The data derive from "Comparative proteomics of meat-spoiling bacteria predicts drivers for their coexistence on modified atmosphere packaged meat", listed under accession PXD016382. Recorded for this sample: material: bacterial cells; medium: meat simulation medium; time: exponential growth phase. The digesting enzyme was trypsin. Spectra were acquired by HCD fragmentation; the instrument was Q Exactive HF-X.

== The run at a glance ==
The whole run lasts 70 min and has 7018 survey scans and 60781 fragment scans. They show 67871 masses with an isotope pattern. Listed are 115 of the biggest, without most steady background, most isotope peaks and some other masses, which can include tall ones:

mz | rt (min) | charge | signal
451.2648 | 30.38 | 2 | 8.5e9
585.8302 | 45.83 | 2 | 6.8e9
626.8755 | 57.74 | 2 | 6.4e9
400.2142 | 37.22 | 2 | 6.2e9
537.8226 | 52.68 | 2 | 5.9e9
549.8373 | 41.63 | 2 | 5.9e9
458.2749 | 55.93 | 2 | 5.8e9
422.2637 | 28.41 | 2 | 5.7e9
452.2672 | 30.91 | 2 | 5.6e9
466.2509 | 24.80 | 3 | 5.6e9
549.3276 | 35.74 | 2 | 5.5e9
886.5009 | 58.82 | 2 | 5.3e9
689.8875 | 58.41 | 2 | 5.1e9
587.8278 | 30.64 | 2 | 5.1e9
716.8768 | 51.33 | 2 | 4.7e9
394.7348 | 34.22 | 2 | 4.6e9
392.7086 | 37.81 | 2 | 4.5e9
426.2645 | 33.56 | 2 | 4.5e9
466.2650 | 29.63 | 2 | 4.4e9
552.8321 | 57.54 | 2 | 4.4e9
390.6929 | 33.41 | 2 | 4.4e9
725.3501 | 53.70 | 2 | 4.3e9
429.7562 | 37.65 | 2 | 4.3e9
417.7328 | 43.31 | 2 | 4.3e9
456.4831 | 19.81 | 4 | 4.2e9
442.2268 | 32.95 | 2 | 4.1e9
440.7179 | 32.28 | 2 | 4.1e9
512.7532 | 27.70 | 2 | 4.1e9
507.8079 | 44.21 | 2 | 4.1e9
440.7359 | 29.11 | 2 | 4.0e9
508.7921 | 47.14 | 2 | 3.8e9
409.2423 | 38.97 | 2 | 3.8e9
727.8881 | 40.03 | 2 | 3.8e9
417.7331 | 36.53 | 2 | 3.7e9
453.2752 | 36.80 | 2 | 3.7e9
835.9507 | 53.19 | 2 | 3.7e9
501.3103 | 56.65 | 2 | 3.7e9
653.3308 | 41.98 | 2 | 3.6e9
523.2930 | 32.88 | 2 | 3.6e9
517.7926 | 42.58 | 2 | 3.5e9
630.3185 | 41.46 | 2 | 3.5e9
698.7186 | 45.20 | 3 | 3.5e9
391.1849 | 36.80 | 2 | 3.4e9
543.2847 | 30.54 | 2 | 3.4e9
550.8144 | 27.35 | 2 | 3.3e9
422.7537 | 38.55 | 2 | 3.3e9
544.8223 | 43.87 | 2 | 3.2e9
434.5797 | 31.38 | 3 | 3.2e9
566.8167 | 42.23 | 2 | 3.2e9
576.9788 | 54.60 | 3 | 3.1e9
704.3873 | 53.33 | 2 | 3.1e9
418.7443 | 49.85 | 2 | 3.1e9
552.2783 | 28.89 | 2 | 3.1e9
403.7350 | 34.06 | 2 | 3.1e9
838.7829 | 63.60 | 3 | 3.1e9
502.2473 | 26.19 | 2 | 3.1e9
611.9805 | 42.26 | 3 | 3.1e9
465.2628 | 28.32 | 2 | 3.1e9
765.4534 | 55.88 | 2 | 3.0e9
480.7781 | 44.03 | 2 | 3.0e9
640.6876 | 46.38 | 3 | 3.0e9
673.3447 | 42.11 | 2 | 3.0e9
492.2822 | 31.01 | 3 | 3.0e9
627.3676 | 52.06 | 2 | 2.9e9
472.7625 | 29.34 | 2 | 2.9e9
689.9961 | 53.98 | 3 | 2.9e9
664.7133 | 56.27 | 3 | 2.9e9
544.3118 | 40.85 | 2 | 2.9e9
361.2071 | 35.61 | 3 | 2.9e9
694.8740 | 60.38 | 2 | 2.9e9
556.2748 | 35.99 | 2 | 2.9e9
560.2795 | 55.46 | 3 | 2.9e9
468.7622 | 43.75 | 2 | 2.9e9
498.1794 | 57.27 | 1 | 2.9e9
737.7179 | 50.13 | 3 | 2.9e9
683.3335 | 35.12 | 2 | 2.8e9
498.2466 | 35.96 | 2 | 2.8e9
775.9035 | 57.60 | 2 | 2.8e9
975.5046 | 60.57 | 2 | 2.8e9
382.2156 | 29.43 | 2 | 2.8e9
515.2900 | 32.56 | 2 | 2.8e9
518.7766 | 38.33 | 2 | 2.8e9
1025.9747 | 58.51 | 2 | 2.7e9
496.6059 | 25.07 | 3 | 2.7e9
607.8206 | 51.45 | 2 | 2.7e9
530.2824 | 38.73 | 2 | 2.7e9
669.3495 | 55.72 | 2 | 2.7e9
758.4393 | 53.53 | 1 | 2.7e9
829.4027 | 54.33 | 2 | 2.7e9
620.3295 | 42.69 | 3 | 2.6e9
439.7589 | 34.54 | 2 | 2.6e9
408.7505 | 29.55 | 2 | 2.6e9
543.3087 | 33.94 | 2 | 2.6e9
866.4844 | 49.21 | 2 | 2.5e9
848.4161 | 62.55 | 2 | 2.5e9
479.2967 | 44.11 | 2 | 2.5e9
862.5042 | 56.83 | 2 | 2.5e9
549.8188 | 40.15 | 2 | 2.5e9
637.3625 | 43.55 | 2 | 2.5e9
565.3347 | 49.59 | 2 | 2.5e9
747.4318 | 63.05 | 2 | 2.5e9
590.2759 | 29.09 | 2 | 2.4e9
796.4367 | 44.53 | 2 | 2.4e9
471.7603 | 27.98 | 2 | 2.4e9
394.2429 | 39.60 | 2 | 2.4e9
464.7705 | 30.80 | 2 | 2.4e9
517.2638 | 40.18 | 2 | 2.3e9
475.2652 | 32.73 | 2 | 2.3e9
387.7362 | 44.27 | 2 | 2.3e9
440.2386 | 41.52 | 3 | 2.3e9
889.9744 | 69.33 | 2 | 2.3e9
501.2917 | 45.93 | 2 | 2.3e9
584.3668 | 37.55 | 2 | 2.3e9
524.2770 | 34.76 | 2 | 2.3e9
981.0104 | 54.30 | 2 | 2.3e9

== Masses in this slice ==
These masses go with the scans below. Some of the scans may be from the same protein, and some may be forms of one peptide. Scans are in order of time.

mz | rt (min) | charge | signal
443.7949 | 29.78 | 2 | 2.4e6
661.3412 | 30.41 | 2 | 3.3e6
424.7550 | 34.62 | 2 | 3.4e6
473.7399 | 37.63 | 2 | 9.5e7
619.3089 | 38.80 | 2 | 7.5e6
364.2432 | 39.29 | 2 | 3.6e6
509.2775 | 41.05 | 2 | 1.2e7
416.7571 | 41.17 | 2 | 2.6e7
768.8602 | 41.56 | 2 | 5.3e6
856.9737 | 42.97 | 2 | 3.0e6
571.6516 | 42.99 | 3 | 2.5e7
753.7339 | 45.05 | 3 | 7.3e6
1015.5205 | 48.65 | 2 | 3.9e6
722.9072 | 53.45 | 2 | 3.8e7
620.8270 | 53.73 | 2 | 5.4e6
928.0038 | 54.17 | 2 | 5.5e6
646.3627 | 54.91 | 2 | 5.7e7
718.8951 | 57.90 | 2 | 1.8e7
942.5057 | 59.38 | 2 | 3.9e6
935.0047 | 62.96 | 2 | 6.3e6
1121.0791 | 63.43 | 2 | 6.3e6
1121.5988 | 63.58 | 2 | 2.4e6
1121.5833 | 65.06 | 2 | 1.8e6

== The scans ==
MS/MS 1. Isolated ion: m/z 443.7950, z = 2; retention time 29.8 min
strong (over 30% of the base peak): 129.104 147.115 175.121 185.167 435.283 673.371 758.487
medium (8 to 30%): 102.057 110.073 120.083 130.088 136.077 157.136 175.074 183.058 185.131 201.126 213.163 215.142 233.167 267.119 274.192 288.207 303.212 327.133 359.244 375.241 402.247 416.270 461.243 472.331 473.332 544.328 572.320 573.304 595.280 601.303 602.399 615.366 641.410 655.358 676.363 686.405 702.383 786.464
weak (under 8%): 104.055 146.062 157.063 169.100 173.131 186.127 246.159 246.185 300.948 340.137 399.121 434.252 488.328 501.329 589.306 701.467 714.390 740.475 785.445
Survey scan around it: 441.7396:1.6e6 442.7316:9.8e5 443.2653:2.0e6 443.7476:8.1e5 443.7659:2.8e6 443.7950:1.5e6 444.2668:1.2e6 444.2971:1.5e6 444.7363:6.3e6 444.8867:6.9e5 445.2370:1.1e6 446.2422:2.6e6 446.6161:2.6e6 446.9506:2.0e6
Candidate sequences:
  KGVTVVGVK, very high, 99%
Assignments:
- 129.104: y1-H2O
- 130.088: y1-NH3
- 147.115: y1
- 169.100: b2-NH3
- 186.127: b2
- 246.185: y2
- 303.212: y3
- 435.283: precursor-NH3++
- 602.399: y6
- 641.410: b7
- 701.467: y7
- 740.475: b8
- 758.487: y8
Another precursor seems to contribute: VIEQQIR, 2+, precursor 443.27. Ions: y1 175.121, b2 213.163, y2 288.207, y3 416.270, y4 544.328, y5 673.371, y6 786.464

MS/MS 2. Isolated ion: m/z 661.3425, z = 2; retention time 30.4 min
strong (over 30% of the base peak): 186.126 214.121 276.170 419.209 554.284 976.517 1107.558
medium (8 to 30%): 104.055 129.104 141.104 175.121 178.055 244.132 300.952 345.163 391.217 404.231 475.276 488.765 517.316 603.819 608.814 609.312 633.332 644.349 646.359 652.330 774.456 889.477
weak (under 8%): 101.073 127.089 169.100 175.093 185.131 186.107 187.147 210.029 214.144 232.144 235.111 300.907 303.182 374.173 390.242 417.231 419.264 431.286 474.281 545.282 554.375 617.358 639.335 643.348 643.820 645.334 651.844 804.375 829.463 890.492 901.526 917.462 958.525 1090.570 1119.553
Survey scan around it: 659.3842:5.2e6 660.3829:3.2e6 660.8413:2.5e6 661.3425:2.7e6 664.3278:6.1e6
Candidate sequences:
  NVMSDKEITQR at M+1, very high, 99%
Assignments:
- 101.073: Imm-Q
- 104.055: Imm-M
- 175.121: y1
- 186.126: a2
- 214.121: b2
- 244.132: internal DK
- 303.182: y2
- 345.163: b3
- 404.231: y3
- 488.765: y8++
- 517.316: y4
- 545.282: y9-H2O++
- 554.284: y9++
- 603.819: y10++
- 646.359: y5
- 652.330: precursor-NH3++
- 774.456: y6
- 889.477: y7
- 976.517: y8
- 1107.558: y9

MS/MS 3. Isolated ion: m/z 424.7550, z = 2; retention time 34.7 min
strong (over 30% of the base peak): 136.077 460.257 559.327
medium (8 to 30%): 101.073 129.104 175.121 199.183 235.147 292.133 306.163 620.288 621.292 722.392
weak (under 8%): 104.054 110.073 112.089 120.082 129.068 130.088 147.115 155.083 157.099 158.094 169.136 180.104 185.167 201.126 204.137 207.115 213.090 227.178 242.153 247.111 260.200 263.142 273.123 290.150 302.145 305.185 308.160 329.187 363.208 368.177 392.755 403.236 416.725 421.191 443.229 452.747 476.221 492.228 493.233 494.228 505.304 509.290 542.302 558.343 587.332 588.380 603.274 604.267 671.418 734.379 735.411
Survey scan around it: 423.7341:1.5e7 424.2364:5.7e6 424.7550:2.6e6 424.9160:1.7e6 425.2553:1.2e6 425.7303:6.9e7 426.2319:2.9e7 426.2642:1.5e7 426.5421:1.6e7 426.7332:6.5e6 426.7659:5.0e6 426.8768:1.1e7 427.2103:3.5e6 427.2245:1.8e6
Candidate sequences:
  IM[+15.9949]SQLIK, high, 90%
Assignments:
- 101.073: Imm-Q
- 104.054: Imm-M
- 129.104: y1-H2O
- 130.088: y1-NH3
- 147.115: y1
- 260.200: y2
- 392.755: precursor-CH4SO++
- 476.221: b4
- 588.380: y5
- 671.418: y6-CH4SO
- 735.411: y6

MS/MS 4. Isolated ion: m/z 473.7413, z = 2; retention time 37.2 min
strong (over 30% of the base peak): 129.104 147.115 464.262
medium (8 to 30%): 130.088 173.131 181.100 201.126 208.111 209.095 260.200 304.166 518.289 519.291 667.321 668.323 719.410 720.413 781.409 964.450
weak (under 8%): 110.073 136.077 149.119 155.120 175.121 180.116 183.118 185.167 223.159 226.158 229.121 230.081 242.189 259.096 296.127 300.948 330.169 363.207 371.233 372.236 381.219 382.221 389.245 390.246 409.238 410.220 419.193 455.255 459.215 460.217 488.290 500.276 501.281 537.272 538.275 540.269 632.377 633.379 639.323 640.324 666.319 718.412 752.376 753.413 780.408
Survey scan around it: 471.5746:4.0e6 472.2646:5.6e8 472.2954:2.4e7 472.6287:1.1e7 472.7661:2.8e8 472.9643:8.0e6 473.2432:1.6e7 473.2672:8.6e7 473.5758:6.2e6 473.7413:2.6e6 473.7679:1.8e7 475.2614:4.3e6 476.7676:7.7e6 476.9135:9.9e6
Candidate sequences: no confident match

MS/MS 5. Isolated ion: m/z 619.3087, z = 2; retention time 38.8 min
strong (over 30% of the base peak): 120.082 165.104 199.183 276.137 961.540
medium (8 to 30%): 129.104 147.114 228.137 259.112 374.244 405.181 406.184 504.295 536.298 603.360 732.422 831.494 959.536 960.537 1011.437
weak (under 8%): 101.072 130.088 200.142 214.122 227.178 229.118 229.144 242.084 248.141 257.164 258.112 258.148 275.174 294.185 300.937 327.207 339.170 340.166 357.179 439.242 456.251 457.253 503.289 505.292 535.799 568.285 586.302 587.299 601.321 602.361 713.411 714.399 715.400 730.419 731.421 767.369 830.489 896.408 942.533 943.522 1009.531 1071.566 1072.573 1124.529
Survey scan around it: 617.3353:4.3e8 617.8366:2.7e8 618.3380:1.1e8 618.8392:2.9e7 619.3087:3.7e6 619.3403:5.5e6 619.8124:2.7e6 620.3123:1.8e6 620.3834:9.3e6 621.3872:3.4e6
Candidate sequences:
  IIDETNFEEK, very high, 99%
Assignments:
- 120.082: Imm-F
- 129.104: y1-H2O
- 130.088: y1-NH3
- 147.114: y1
- 199.183: a2
- 227.178: b2
- 258.148: y2-H2O
- 767.369: y6
- 896.408: y7
- 1011.437: y8
- 1124.529: y9

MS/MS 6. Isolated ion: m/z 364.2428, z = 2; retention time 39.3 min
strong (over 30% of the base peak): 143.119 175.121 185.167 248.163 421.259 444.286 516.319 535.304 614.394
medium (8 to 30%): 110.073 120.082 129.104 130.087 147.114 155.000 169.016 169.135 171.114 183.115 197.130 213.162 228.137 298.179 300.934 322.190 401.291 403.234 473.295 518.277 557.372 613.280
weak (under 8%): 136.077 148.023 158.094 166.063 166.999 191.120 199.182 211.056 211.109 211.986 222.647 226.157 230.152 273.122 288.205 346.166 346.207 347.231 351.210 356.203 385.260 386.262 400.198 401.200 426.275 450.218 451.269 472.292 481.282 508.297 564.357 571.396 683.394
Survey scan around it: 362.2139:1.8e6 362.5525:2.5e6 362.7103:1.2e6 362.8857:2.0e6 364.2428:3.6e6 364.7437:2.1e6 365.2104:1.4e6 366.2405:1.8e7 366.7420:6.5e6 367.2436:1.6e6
Candidate sequences:
  LGIPVTK, very high, 99%
Assignments:
- 129.104: y1-H2O
- 130.087: y1-NH3
- 143.119: a2
- 147.114: y1
- 171.114: b2
- 222.647: y4++
- 230.152: y2-H2O
- 248.163: y2
- 298.179: internal PVT
- 347.231: y3
- 426.275: y4-H2O
- 444.286: y4
- 557.372: y5
- 614.394: y6

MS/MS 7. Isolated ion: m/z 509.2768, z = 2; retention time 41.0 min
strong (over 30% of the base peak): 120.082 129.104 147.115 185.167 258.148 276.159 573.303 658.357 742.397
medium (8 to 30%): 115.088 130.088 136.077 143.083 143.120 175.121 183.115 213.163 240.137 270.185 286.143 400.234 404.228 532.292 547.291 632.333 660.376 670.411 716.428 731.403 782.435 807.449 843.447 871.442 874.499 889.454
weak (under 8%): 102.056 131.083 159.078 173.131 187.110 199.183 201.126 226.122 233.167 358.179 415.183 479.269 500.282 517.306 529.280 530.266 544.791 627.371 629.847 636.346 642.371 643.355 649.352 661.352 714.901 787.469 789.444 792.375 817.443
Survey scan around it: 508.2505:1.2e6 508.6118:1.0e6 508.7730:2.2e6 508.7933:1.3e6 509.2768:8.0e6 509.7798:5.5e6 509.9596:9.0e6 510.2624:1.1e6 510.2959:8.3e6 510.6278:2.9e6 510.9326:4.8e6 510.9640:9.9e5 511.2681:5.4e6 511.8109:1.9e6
Candidate sequences:
  [-17.0265]-QVFIRDEK, very high, 99%
Assignments:
- 102.056: Imm-E
- 120.082: Imm-F
- 129.104: y1-H2O
- 130.088: y1-NH3
- 147.115: y1
- 183.115: a2
- 258.148: y2-H2O
- 276.159: y2
- 358.179: b3
- 404.228: y6++
- 529.280: y4-H2O
- 530.266: y4-NH3
- 532.292: internal FIRD
- 547.291: y4
- 627.371: b5
- 642.371: y5-H2O
- 643.355: y5-NH3
- 660.376: y5
- 742.397: b6
- 789.444: y6-H2O
- 807.449: y6
- 843.447: a7
- 871.442: b7

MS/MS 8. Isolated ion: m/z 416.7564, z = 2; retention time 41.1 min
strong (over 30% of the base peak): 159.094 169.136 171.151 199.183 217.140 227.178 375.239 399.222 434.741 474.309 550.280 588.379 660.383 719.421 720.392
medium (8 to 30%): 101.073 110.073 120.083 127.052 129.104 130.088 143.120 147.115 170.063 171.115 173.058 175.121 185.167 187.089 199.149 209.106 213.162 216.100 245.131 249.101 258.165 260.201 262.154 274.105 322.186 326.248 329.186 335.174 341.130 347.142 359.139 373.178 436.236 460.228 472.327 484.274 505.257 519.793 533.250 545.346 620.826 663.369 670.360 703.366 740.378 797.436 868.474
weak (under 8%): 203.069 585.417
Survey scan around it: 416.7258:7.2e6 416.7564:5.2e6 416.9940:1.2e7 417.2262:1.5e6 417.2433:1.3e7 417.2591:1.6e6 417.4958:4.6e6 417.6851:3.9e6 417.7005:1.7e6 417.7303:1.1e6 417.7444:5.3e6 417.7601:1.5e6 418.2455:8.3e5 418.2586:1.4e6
Relative to scan 3, the neutral mass is about 16.00 Da lighter. The peaks in common include that scan's y1, y2 and y5. Moved by the same mass: that scan's b4 to 460.228, y6 to 719.421.
Candidate sequences:
  IMSQLIK, high, 90%
Assignments:
- 101.073: Imm-Q
- 129.104: y1-H2O
- 130.088: y1-NH3
- 147.115: y1
- 217.140: a2
- 260.201: y2
- 460.228: b4
- 588.379: y5
- 719.421: y6
Another precursor seems to contribute: IIVVSDAVAHDELRK, 4+, precursor 416.99. Ions: b2 227.178, b3 326.248, y4 545.346, y6 797.436, y7 868.474

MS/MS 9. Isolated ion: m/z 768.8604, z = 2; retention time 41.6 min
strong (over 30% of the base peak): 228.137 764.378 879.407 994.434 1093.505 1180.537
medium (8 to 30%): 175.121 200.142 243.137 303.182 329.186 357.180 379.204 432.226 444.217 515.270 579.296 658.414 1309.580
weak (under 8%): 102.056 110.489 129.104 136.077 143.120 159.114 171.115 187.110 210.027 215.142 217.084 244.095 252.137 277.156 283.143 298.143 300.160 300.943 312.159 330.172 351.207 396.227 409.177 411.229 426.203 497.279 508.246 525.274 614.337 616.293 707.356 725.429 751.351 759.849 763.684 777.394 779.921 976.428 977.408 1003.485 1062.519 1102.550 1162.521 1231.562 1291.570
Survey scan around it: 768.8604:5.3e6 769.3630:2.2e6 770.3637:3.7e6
Candidate sequences:
  GGLESVDN[+0.9840]GQFEGAR, very high, 99%
Assignments:
- 102.056: Imm-E
- 143.120: internal GL-CO
- 159.114: internal SV-CO
- 171.115: internal GL
- 175.121: y1
- 187.110: internal SV
- 200.142: a3
- 215.142: internal LE-CO
- 217.084: internal ES
- 228.137: b3
- 243.137: internal LE
- 300.160: internal GLE
- 303.182: y3
- 312.159: internal LES-H2O
- 329.186: a4
- 330.172: internal LES
- 357.180: b4
- 426.203: b5-H2O
- 432.226: y4
- 444.217: b5
- 525.274: b6-H2O
- 579.296: y5
- 707.356: y6
- 759.849: precursor-H2O++
- 764.378: y7
- 879.407: y8
- 976.428: y9-H2O
- 977.408: y9-NH3
- 994.434: y9
- 1093.505: y10
- 1162.521: y11-H2O
- 1180.537: y11
- 1291.570: y12-H2O
- 1309.580: y12

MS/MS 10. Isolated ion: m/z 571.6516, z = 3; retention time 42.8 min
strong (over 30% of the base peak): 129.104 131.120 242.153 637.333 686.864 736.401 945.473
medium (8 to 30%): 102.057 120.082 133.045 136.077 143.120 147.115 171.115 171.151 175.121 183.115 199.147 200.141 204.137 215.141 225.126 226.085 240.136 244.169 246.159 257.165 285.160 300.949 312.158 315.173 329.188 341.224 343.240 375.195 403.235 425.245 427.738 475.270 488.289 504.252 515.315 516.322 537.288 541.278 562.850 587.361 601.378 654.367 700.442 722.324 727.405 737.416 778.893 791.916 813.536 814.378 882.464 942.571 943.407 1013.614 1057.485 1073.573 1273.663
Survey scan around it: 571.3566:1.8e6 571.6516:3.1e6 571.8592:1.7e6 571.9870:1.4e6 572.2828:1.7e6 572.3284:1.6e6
Candidate sequences:
  LQVVAEKNDDILEAR, very high, 99%
Assignments:
- 102.057: Imm-E
- 175.121: y1
- 225.126: b2-NH3
- 242.153: b2
- 246.159: y2
- 341.224: b3
- 488.289: y4
- 537.288: y9++
- 601.378: y5
- 637.333: y11++
- 686.864: y12++
- 727.405: y13-H2O++
- 736.401: y13++
- 791.916: y14-NH3++
- 945.473: y8
- 1073.573: y9
- 1273.663: y11
Another precursor seems to contribute: KAELLALAQGK, 2+, precursor 571.36. Ions: y1 147.115, b2 200.141, y2 204.137, b3 329.188, y4 403.235, y5 516.322, y6 587.361, y7 700.442, y9 942.571, y10 1013.614

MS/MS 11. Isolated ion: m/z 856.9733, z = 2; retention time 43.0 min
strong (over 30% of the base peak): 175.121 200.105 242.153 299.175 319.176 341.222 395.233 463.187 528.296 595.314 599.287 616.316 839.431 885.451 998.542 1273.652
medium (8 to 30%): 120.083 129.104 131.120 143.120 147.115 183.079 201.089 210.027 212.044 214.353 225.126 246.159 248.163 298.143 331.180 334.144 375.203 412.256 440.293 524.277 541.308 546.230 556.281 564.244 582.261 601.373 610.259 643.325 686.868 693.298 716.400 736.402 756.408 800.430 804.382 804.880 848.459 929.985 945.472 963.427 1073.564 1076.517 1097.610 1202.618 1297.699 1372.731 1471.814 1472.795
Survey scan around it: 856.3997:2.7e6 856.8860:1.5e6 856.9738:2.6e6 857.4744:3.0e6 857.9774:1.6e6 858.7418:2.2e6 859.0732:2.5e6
Same neutral mass as scan 10, in a different charge state and at about the same time. The peaks in common include scan 10's y1, y2, y5, y8, y9, y11, y12++ and y13++.
Candidate sequences:
  LQVVAEKNDDILEAR, very high, 99%
Assignments:
- 175.121: y1
- 225.126: b2-NH3
- 242.153: b2
- 246.159: y2
- 341.222: b3
- 375.203: y3
- 440.293: b4
- 601.373: y5
- 686.868: y12++
- 716.400: y6
- 736.402: y13++
- 800.430: y14++
- 848.459: precursor-NH3++
- 945.472: y8
- 1073.564: y9
- 1202.618: y10
- 1273.652: y11
- 1372.731: y12

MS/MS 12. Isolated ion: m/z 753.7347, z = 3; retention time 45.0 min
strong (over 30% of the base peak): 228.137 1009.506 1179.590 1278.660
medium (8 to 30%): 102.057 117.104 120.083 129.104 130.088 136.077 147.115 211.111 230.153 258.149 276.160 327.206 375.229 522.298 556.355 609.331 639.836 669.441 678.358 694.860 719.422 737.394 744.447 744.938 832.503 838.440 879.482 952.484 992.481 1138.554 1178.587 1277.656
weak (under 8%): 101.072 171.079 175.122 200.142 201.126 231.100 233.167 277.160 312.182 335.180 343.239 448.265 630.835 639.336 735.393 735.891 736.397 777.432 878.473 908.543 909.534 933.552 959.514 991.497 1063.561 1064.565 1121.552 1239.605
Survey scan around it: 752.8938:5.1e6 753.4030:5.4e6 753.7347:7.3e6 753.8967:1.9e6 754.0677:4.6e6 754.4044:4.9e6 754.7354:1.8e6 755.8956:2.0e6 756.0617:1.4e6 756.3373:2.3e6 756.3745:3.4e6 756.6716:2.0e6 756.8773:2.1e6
Candidate sequences:
  TKINVLYTSTEGNTQSFVEK, very high, 99%
Assignments:
- 101.072: Imm-Q
- 102.057: Imm-E
- 120.083: Imm-F
- 129.104: y1-H2O
- 130.088: y1-NH3
- 136.077: Imm-Y
- 147.115: y1
- 230.153: b2
- 258.149: y2-H2O
- 276.160: y2
- 327.206: internal INV
- 343.239: b3
- 375.229: y3
- 522.298: y4
- 556.355: b5
- 609.331: y5
- 669.441: b6
- 737.394: y6
- 832.503: b7
- 838.440: y7
- 933.552: b8
- 952.484: y8
- 991.497: y9-H2O
- 992.481: y9-NH3
- 1009.506: y9
- 1138.554: y10
- 1239.605: y11

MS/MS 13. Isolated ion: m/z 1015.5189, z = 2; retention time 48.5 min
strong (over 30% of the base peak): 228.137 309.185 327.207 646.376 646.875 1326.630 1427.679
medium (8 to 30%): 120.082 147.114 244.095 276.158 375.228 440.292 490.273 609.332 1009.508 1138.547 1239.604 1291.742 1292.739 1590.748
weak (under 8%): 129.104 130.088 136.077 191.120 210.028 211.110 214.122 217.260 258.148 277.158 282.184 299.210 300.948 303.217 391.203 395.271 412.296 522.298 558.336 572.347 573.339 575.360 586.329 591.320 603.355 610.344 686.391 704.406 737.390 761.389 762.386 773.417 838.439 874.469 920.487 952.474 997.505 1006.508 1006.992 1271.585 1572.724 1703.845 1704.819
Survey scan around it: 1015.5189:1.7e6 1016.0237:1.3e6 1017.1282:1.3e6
Relative to scan 12, this peptide measures about 229.16 Da lighter. The peaks in common include scan 12's y3, y4, y5, y6, y7, y9, y10 and y11. Moved by the same mass: that scan's b6 to 440.292 (b4 here), b7 to 603.355 (b5 here), b8 to 704.406 (b6 here).
Candidate sequences:
  INVLYTSTEGNTQSFVEK, very high, 99%
Assignments:
- 120.082: Imm-F
- 129.104: y1-H2O
- 130.088: y1-NH3
- 136.077: Imm-Y
- 147.114: y1
- 211.110: b2-NH3
- 214.122: internal NV
- 228.137: b2
- 258.148: y2-H2O
- 276.158: y2
- 277.158: internal LY
- 299.210: a3
- 327.207: b3
- 375.228: y3
- 412.296: a4
- 440.292: b4
- 490.273: internal NVLY
- 522.298: y4
- 575.360: a5
- 586.329: b5-NH3
- 591.320: y5-H2O
- 603.355: b5
- 609.332: y5
- 686.391: b6-H2O
- 704.406: b6
- 737.390: y6
- 838.439: y7
- 874.469: b8-H2O
- 1006.508: precursor-H2O++
- 1009.508: y9
- 1138.547: y10
- 1239.604: y11
- 1326.630: y12
- 1427.679: y13
- 1572.724: y14-H2O
- 1590.748: y14
- 1703.845: y15

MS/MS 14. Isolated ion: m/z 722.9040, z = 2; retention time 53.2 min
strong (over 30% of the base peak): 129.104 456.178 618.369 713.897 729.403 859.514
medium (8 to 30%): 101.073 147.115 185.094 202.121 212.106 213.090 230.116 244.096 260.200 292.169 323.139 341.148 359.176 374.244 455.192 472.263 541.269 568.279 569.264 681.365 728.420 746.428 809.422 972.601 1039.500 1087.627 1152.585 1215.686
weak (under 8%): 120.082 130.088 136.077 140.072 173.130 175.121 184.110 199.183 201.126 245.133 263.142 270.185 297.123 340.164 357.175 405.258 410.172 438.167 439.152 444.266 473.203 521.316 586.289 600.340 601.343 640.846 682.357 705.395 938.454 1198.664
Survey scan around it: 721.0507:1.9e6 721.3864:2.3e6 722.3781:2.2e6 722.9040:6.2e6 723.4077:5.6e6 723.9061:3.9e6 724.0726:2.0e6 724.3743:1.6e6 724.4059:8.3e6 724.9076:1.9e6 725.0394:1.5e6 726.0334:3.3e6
Candidate sequences:
  QTQDLIQPFNLK, very high, 99%
Assignments:
- 101.073: a1
- 120.082: Imm-F
- 129.104: y1-H2O
- 130.088: y1-NH3
- 147.115: y1
- 202.121: a2
- 212.106: b2-H2O
- 213.090: b2-NH3
- 230.116: b2
- 244.096: internal QD
- 245.133: internal PF
- 260.200: y2
- 340.164: b3-H2O
- 341.148: b3-NH3
- 359.176: internal PFN
- 374.244: y3
- 455.192: b4-H2O
- 456.178: b4-NH3
- 472.263: internal PFNL
- 473.203: b4
- 521.316: y4
- 568.279: b5-H2O
- 569.264: b5-NH3
- 586.289: b5
- 601.343: y5-NH3
- 618.369: y5
- 681.365: b6-H2O
- 713.897: precursor-H2O++
- 729.403: y6-NH3
- 746.428: y6
- 809.422: b7-H2O
- 859.514: y7
- 972.601: y8
- 1087.627: y9
- 1198.664: y10-NH3
- 1215.686: y10

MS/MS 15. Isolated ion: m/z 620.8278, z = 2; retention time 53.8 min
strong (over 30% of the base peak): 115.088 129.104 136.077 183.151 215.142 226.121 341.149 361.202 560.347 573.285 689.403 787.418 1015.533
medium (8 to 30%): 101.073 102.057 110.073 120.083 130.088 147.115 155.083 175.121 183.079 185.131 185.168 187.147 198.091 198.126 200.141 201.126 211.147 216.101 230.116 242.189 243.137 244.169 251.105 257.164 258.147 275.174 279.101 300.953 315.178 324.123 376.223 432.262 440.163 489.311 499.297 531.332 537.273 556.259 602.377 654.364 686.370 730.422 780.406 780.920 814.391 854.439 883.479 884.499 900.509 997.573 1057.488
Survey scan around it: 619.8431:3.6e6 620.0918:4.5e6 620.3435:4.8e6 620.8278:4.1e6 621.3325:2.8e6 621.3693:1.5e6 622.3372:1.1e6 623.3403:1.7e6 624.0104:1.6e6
Candidate sequences:
  [-17.0265]-QASAIRYFSSK, low, 50%
  none of these, low, 50%
Assignments:
- 101.073: Imm-Q
- 120.083: Imm-F
- 129.104: y1-H2O
- 130.088: y1-NH3
- 136.077: Imm-Y
- 147.115: y1
- 155.083: a2
- 183.079: b2
- 230.116: internal ASA
- 324.123: b4-NH3
- 341.149: b4
- 787.418: y6
- 883.479: y7-NH3
- 900.509: y7

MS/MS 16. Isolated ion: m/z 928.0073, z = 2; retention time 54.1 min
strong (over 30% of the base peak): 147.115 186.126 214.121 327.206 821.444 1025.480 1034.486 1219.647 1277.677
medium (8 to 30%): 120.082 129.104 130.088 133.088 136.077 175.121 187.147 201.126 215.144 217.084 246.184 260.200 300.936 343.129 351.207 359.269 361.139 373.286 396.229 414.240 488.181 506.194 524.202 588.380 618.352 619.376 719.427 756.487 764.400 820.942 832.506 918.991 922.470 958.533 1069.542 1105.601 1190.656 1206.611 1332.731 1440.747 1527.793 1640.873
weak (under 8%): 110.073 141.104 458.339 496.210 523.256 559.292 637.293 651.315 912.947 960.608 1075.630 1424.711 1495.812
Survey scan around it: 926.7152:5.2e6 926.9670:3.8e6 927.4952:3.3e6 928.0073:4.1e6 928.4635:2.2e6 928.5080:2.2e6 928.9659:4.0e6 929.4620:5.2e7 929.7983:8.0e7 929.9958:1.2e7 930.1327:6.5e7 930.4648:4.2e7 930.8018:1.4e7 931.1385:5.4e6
Candidate sequences:
  NVLSYSDDKIMSQLIK at M+1, very high, 99%
Assignments:
- 129.104: y1-H2O
- 130.088: y1-NH3
- 136.077: Imm-Y
- 147.115: y1
- 186.126: a2
- 201.126: internal LS
- 214.121: b2
- 260.200: y2
- 327.206: b3
- 373.286: y3
- 396.229: b4-H2O
- 414.240: b4
- 559.292: b5-H2O
- 588.380: y5
- 719.427: y6
- 764.400: y13++
- 820.942: y14++
- 821.444: y14++ iso1
- 832.506: y7
- 918.991: precursor-NH3++
- 960.608: y8
- 1075.630: y9
- 1190.656: y10
- 1440.747: y12
- 1527.793: y13
- 1640.873: y14

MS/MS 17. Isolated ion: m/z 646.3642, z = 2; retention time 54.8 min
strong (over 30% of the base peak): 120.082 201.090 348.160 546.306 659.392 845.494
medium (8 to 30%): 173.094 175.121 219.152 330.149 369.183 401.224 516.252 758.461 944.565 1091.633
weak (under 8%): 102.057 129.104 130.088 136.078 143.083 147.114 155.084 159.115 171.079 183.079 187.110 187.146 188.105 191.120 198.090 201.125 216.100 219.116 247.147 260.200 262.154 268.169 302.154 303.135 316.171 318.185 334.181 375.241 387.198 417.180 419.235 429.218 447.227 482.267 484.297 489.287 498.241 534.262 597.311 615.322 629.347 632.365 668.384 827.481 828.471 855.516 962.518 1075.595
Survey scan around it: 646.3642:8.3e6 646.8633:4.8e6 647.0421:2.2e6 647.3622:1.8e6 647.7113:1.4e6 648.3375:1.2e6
Candidate sequences:
  EAFVSVLGNISR, very high, 99%
Assignments:
- 102.057: a1
- 120.082: Imm-F
- 159.115: internal VS-CO
- 173.094: a2
- 175.121: y1
- 183.079: b2-H2O
- 187.110: internal VS
- 191.120: internal AF-CO
- 201.090: b2
- 201.125: internal IS
- 219.116: internal AF
- 219.152: internal FV-CO
- 247.147: internal FV
- 262.154: y2
- 316.171: internal FVS-H2O
- 318.185: internal AFV
- 330.149: b3-H2O
- 334.181: internal FVS
- 348.160: b3
- 375.241: y3
- 419.235: a4
- 429.218: b4-H2O
- 447.227: b4
- 489.287: y4
- 516.252: b5-H2O
- 534.262: b5
- 546.306: y5
- 615.322: b6-H2O
- 659.392: y6
- 758.461: y7
- 827.481: y8-H2O
- 828.471: y8-NH3
- 845.494: y8
- 944.565: y9
- 1091.633: y10

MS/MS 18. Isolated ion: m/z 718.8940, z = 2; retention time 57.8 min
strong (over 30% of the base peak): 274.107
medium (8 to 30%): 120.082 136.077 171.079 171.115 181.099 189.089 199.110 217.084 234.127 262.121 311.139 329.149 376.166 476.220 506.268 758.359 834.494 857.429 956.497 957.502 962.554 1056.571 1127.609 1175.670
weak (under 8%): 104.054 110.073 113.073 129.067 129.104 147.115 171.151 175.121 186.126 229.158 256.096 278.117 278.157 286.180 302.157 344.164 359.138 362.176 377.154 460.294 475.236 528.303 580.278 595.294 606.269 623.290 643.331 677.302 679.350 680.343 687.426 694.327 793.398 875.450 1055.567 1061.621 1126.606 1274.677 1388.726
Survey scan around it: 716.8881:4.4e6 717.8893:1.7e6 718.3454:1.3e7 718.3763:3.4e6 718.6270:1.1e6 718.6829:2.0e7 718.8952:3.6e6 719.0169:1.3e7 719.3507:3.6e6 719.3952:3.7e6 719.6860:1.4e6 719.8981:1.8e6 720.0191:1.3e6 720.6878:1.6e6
Candidate sequences:
  NFNVQFNLTALR, very high, 99%
Assignments:
- 120.082: Imm-F
- 175.121: y1
- 234.127: a2
- 262.121: b2
- 286.180: internal LTA
- 359.138: b3-NH3
- 376.166: b3
- 460.294: y4
- 475.236: b4
- 687.426: y6
- 834.494: y7
- 962.554: y8
- 1061.621: y9
- 1175.670: y10

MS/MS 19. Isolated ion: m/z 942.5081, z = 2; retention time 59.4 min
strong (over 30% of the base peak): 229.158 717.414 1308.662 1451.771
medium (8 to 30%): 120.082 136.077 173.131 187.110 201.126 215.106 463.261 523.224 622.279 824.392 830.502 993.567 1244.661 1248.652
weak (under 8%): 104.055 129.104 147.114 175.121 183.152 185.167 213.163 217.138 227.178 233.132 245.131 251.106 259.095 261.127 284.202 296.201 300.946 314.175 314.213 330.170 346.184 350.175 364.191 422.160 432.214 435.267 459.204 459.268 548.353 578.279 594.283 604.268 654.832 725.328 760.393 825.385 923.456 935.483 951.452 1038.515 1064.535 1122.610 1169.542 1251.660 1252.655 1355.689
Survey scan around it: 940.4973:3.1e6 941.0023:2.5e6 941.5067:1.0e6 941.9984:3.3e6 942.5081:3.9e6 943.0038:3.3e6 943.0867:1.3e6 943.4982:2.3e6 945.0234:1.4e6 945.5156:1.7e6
Candidate sequences:
  ILSYVPFISQSM[+15.9949]MPVR, low, 50%
  ILSYVPFISQSMM[+15.9949]PVR, low, 40%
Assignments (top candidate):
- 104.055: Imm-M
- 120.082: Imm-F
- 136.077: Imm-Y
- 175.121: y1
- 227.178: b2
- 296.201: b3-H2O
- 314.213: b3
- 459.268: b4-H2O
- 654.832: y11++
- 951.452: y8
- 1064.535: y9
- 1244.661: y11-CH4SO
- 1308.662: y11

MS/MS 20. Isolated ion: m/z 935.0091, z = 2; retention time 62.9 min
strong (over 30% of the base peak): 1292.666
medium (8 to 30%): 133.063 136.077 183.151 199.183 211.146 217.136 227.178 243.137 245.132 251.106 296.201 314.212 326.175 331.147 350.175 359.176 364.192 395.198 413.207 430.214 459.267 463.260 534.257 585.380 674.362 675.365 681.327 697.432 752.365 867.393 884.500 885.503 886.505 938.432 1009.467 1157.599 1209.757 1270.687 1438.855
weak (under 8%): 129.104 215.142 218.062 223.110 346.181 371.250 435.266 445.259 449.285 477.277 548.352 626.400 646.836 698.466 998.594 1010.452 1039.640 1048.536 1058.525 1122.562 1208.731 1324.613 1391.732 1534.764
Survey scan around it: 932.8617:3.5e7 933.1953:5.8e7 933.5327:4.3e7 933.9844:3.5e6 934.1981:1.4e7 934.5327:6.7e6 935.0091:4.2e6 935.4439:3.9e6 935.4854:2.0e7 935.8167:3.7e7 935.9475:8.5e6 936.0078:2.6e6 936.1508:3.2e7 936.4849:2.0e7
Candidate sequences:
  ILSYVPFISQSMMPVR at M+1, high, 90%
Assignments:
- 136.077: Imm-Y
- 199.183: a2
- 227.178: b2
- 296.201: b3-H2O
- 314.212: b3
- 346.181: internal LSY-H2O
- 350.175: internal SYV
- 364.192: internal LSY
- 449.285: a4
- 459.267: b4-H2O
- 463.260: internal LSYV
- 477.277: b4
- 646.836: y11++
- 1048.536: y9
- 1292.666: y11
- 1391.732: y12

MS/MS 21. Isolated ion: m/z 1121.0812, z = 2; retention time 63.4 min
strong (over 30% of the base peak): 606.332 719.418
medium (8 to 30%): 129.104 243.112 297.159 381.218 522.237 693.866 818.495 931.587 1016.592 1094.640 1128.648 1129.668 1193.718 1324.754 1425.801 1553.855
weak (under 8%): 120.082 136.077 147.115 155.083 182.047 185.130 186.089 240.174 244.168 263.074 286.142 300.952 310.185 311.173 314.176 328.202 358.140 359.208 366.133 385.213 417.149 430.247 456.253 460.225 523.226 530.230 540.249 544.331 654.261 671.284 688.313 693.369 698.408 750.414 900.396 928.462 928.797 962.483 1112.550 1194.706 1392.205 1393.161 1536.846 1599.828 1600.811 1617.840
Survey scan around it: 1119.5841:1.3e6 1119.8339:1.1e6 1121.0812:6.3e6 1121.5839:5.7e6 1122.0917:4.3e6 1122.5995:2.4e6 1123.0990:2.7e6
Candidate sequences:
  ANGLSNMQTMVYIVLPQAYK, high, 90%
Assignments:
- 129.104: y1-H2O
- 136.077: Imm-Y
- 147.115: y1
- 186.089: b2
- 243.112: b3
- 297.159: internal PQA
- 381.218: y3
- 460.225: internal QTMV
- 540.249: b6-NH3
- 606.332: y5
- 671.284: b7-NH3
- 688.313: b7
- 719.418: y6
- 818.495: y7
- 900.396: b9-NH3
- 1094.640: y9
- 1193.718: y10
- 1324.754: y11
- 1425.801: y12
- 1536.846: y13-NH3
- 1553.855: y13
- 1617.840: b15-H2O

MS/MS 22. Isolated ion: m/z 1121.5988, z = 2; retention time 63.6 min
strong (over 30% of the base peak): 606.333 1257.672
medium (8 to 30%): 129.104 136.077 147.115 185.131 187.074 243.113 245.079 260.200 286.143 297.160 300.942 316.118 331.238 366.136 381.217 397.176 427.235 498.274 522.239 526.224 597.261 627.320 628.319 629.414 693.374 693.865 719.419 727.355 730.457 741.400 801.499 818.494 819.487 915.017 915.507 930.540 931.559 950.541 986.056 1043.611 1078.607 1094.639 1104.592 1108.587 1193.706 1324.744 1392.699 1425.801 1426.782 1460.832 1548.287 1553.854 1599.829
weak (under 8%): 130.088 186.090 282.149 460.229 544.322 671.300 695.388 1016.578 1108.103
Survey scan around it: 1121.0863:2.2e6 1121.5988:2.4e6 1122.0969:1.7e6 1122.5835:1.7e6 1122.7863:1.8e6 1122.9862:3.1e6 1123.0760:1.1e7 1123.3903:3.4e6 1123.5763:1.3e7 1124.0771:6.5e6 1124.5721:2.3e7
Candidate sequences:
  ANGLSNMQTMVYIVLPQAYK at M+1, high, 85%
  none of these, very low, 15%
Assignments:
- 129.104: y1-H2O
- 130.088: y1-NH3
- 136.077: Imm-Y
- 147.115: y1
- 186.090: b2
- 243.113: b3
- 297.160: internal PQA
- 381.217: y3
- 460.229: internal QTMV
- 606.333: y5
- 719.419: y6
- 818.494: y7
- 1094.639: y9
- 1193.706: y10
- 1324.744: y11
- 1425.801: y12
- 1553.854: y13

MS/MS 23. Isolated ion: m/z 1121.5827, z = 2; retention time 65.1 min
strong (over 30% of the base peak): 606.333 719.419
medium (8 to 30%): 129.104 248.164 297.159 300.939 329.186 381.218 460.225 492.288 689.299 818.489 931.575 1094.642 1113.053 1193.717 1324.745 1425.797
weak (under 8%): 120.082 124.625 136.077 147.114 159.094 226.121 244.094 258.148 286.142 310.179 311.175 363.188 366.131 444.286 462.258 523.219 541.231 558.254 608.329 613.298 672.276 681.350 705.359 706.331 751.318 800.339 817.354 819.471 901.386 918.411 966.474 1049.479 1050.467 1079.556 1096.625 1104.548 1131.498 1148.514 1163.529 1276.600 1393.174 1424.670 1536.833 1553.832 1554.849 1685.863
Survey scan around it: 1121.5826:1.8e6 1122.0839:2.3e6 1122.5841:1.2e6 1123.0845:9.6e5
Relative to scan 21, the neutral mass is about 1.00 Da heavier. The peaks in common include that scan's y5, y6, y7, y9, y10, y11, y12 and y13. Shifted by that mass: scan 21's b7 to 689.299.
Candidate sequences:
  AN[+0.9840]GLSNMQTMVYIVLPQAYK, high, 95%
Assignments:
- 129.104: y1-H2O
- 136.077: Imm-Y
- 147.114: y1
- 226.121: internal PQ
- 244.094: b3
- 258.148: internal GLS
- 286.142: internal N[+0.9840]GL
- 297.159: internal PQA
- 310.179: y2
- 381.218: y3
- 460.225: internal QTMV
- 541.231: b6-NH3
- 558.254: b6
- 606.333: y5
- 672.276: b7-NH3
- 689.299: b7
- 719.419: y6
- 800.339: b8-NH3
- 817.354: b8
- 818.489: y7
- 901.386: b9-NH3
- 918.411: b9
- 931.575: y8
- 1094.642: y9
- 1113.053: precursor-NH3++
- 1131.498: b11-NH3
- 1148.514: b11
- 1193.717: y10
- 1324.745: y11
- 1424.670: b13
- 1425.797: y12
- 1536.833: y13-NH3
- 1553.832: y13

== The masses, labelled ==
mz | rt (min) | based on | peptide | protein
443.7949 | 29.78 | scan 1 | KGVTVVGVK | PTS sugar transporter subunit IIB (A0AB35FW15)
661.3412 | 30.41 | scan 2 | NVMSDKEITQR at M+1 | PTS sugar transporter subunit IIB (A0AB35FW15)
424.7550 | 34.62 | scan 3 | IM[+15.9949]SQLIK | ABC transporter permease (A0AB35FYQ9)
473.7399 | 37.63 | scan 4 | not assigned | -
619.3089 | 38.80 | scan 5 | IIDETNFEEK | PTS sugar transporter subunit IIB (A0AB35FW15)
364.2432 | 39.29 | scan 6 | LGIPVTK | PTS sugar transporter subunit IIB (A0AB35FW15)
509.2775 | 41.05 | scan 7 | [-17.0265]-QVFIRDEK | ABC transporter permease (A0AB35FYQ9)
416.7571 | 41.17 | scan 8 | IMSQLIK | ABC transporter permease (A0AB35FYQ9)
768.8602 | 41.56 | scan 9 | GGLESVDN[+0.9840]GQFEGAR | Amino acid ABC transporter permease (A0ABS7V125)
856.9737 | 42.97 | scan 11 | LQVVAEKNDDILEAR | Class Ib ribonucleoside-diphosphate reductase assembly flavoprotein NrdI (A0AB35G0D8)
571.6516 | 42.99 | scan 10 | LQVVAEKNDDILEAR | Class Ib ribonucleoside-diphosphate reductase assembly flavoprotein NrdI (A0AB35G0D8)
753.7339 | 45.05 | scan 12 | TKINVLYTSTEGNTQSFVEK | Class Ib ribonucleoside-diphosphate reductase assembly flavoprotein NrdI (A0AB35G0D8)
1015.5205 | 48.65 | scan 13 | INVLYTSTEGNTQSFVEK | Class Ib ribonucleoside-diphosphate reductase assembly flavoprotein NrdI (A0AB35G0D8)
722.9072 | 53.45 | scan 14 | QTQDLIQPFNLK | ABC transporter permease (A0AB35FYQ9)
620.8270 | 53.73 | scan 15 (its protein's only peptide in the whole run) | [-17.0265]-QASAIRYFSSK (only a guess) | ATP-grasp domain-containing protein (A0AAW8RAJ1), if the peptide is right (rests on one peptide)
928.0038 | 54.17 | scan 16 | NVLSYSDDKIMSQLIK at M+1 | ABC transporter permease (A0AB35FYQ9)
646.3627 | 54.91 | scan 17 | EAFVSVLGNISR | ABC transporter permease (A0AB35FYQ9)
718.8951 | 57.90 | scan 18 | NFNVQFNLTALR | Class Ib ribonucleoside-diphosphate reductase assembly flavoprotein NrdI (A0AB35G0D8)
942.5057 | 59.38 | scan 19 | ILSYVPFISQSM[+15.9949]MPVR (site uncertain) | ABC transporter permease (A0AB35FYQ9)
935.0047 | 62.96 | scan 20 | ILSYVPFISQSMMPVR at M+1 | ABC transporter permease (A0AB35FYQ9)
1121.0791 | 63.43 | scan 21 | ANGLSNMQTMVYIVLPQAYK | Amino acid ABC transporter permease (A0ABS7V125)
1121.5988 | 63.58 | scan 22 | ANGLSNMQTMVYIVLPQAYK at M+1 | Amino acid ABC transporter permease (A0ABS7V125)
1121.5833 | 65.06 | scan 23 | AN[+0.9840]GLSNMQTMVYIVLPQAYK | Amino acid ABC transporter permease (A0ABS7V125)

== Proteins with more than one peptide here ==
- Scans 1, 2, 5 and 6: 4 peptides of PTS sugar transporter subunit IIB (KII88_00430, A0AB35FW15). These scans cover residues 28-34 and 69-98 of its 101 residues.
- Scans 3, 7, 8, 14, 16, 17, 19 and 20: 6 peptides of ABC transporter permease (KII88_02880, A0AB35FYQ9). These scans cover residues 64-71, 120-131, 144-155, 336-351 and 387-402 of its 409 residues.
- Scans 9, 21, 22 and 23: 2 peptides of Amino acid ABC transporter permease (KIJ07_01275, A0ABS7V125). These scans cover residues 112-146 of its 219 residues.
- Scans 10, 11, 12, 13 and 18: 4 peptides of Class Ib ribonucleoside-diphosphate reductase assembly flavoprotein NrdI (KII88_06390, A0AB35G0D8). These scans cover residues 2-36 and 100-111 of its 146 residues.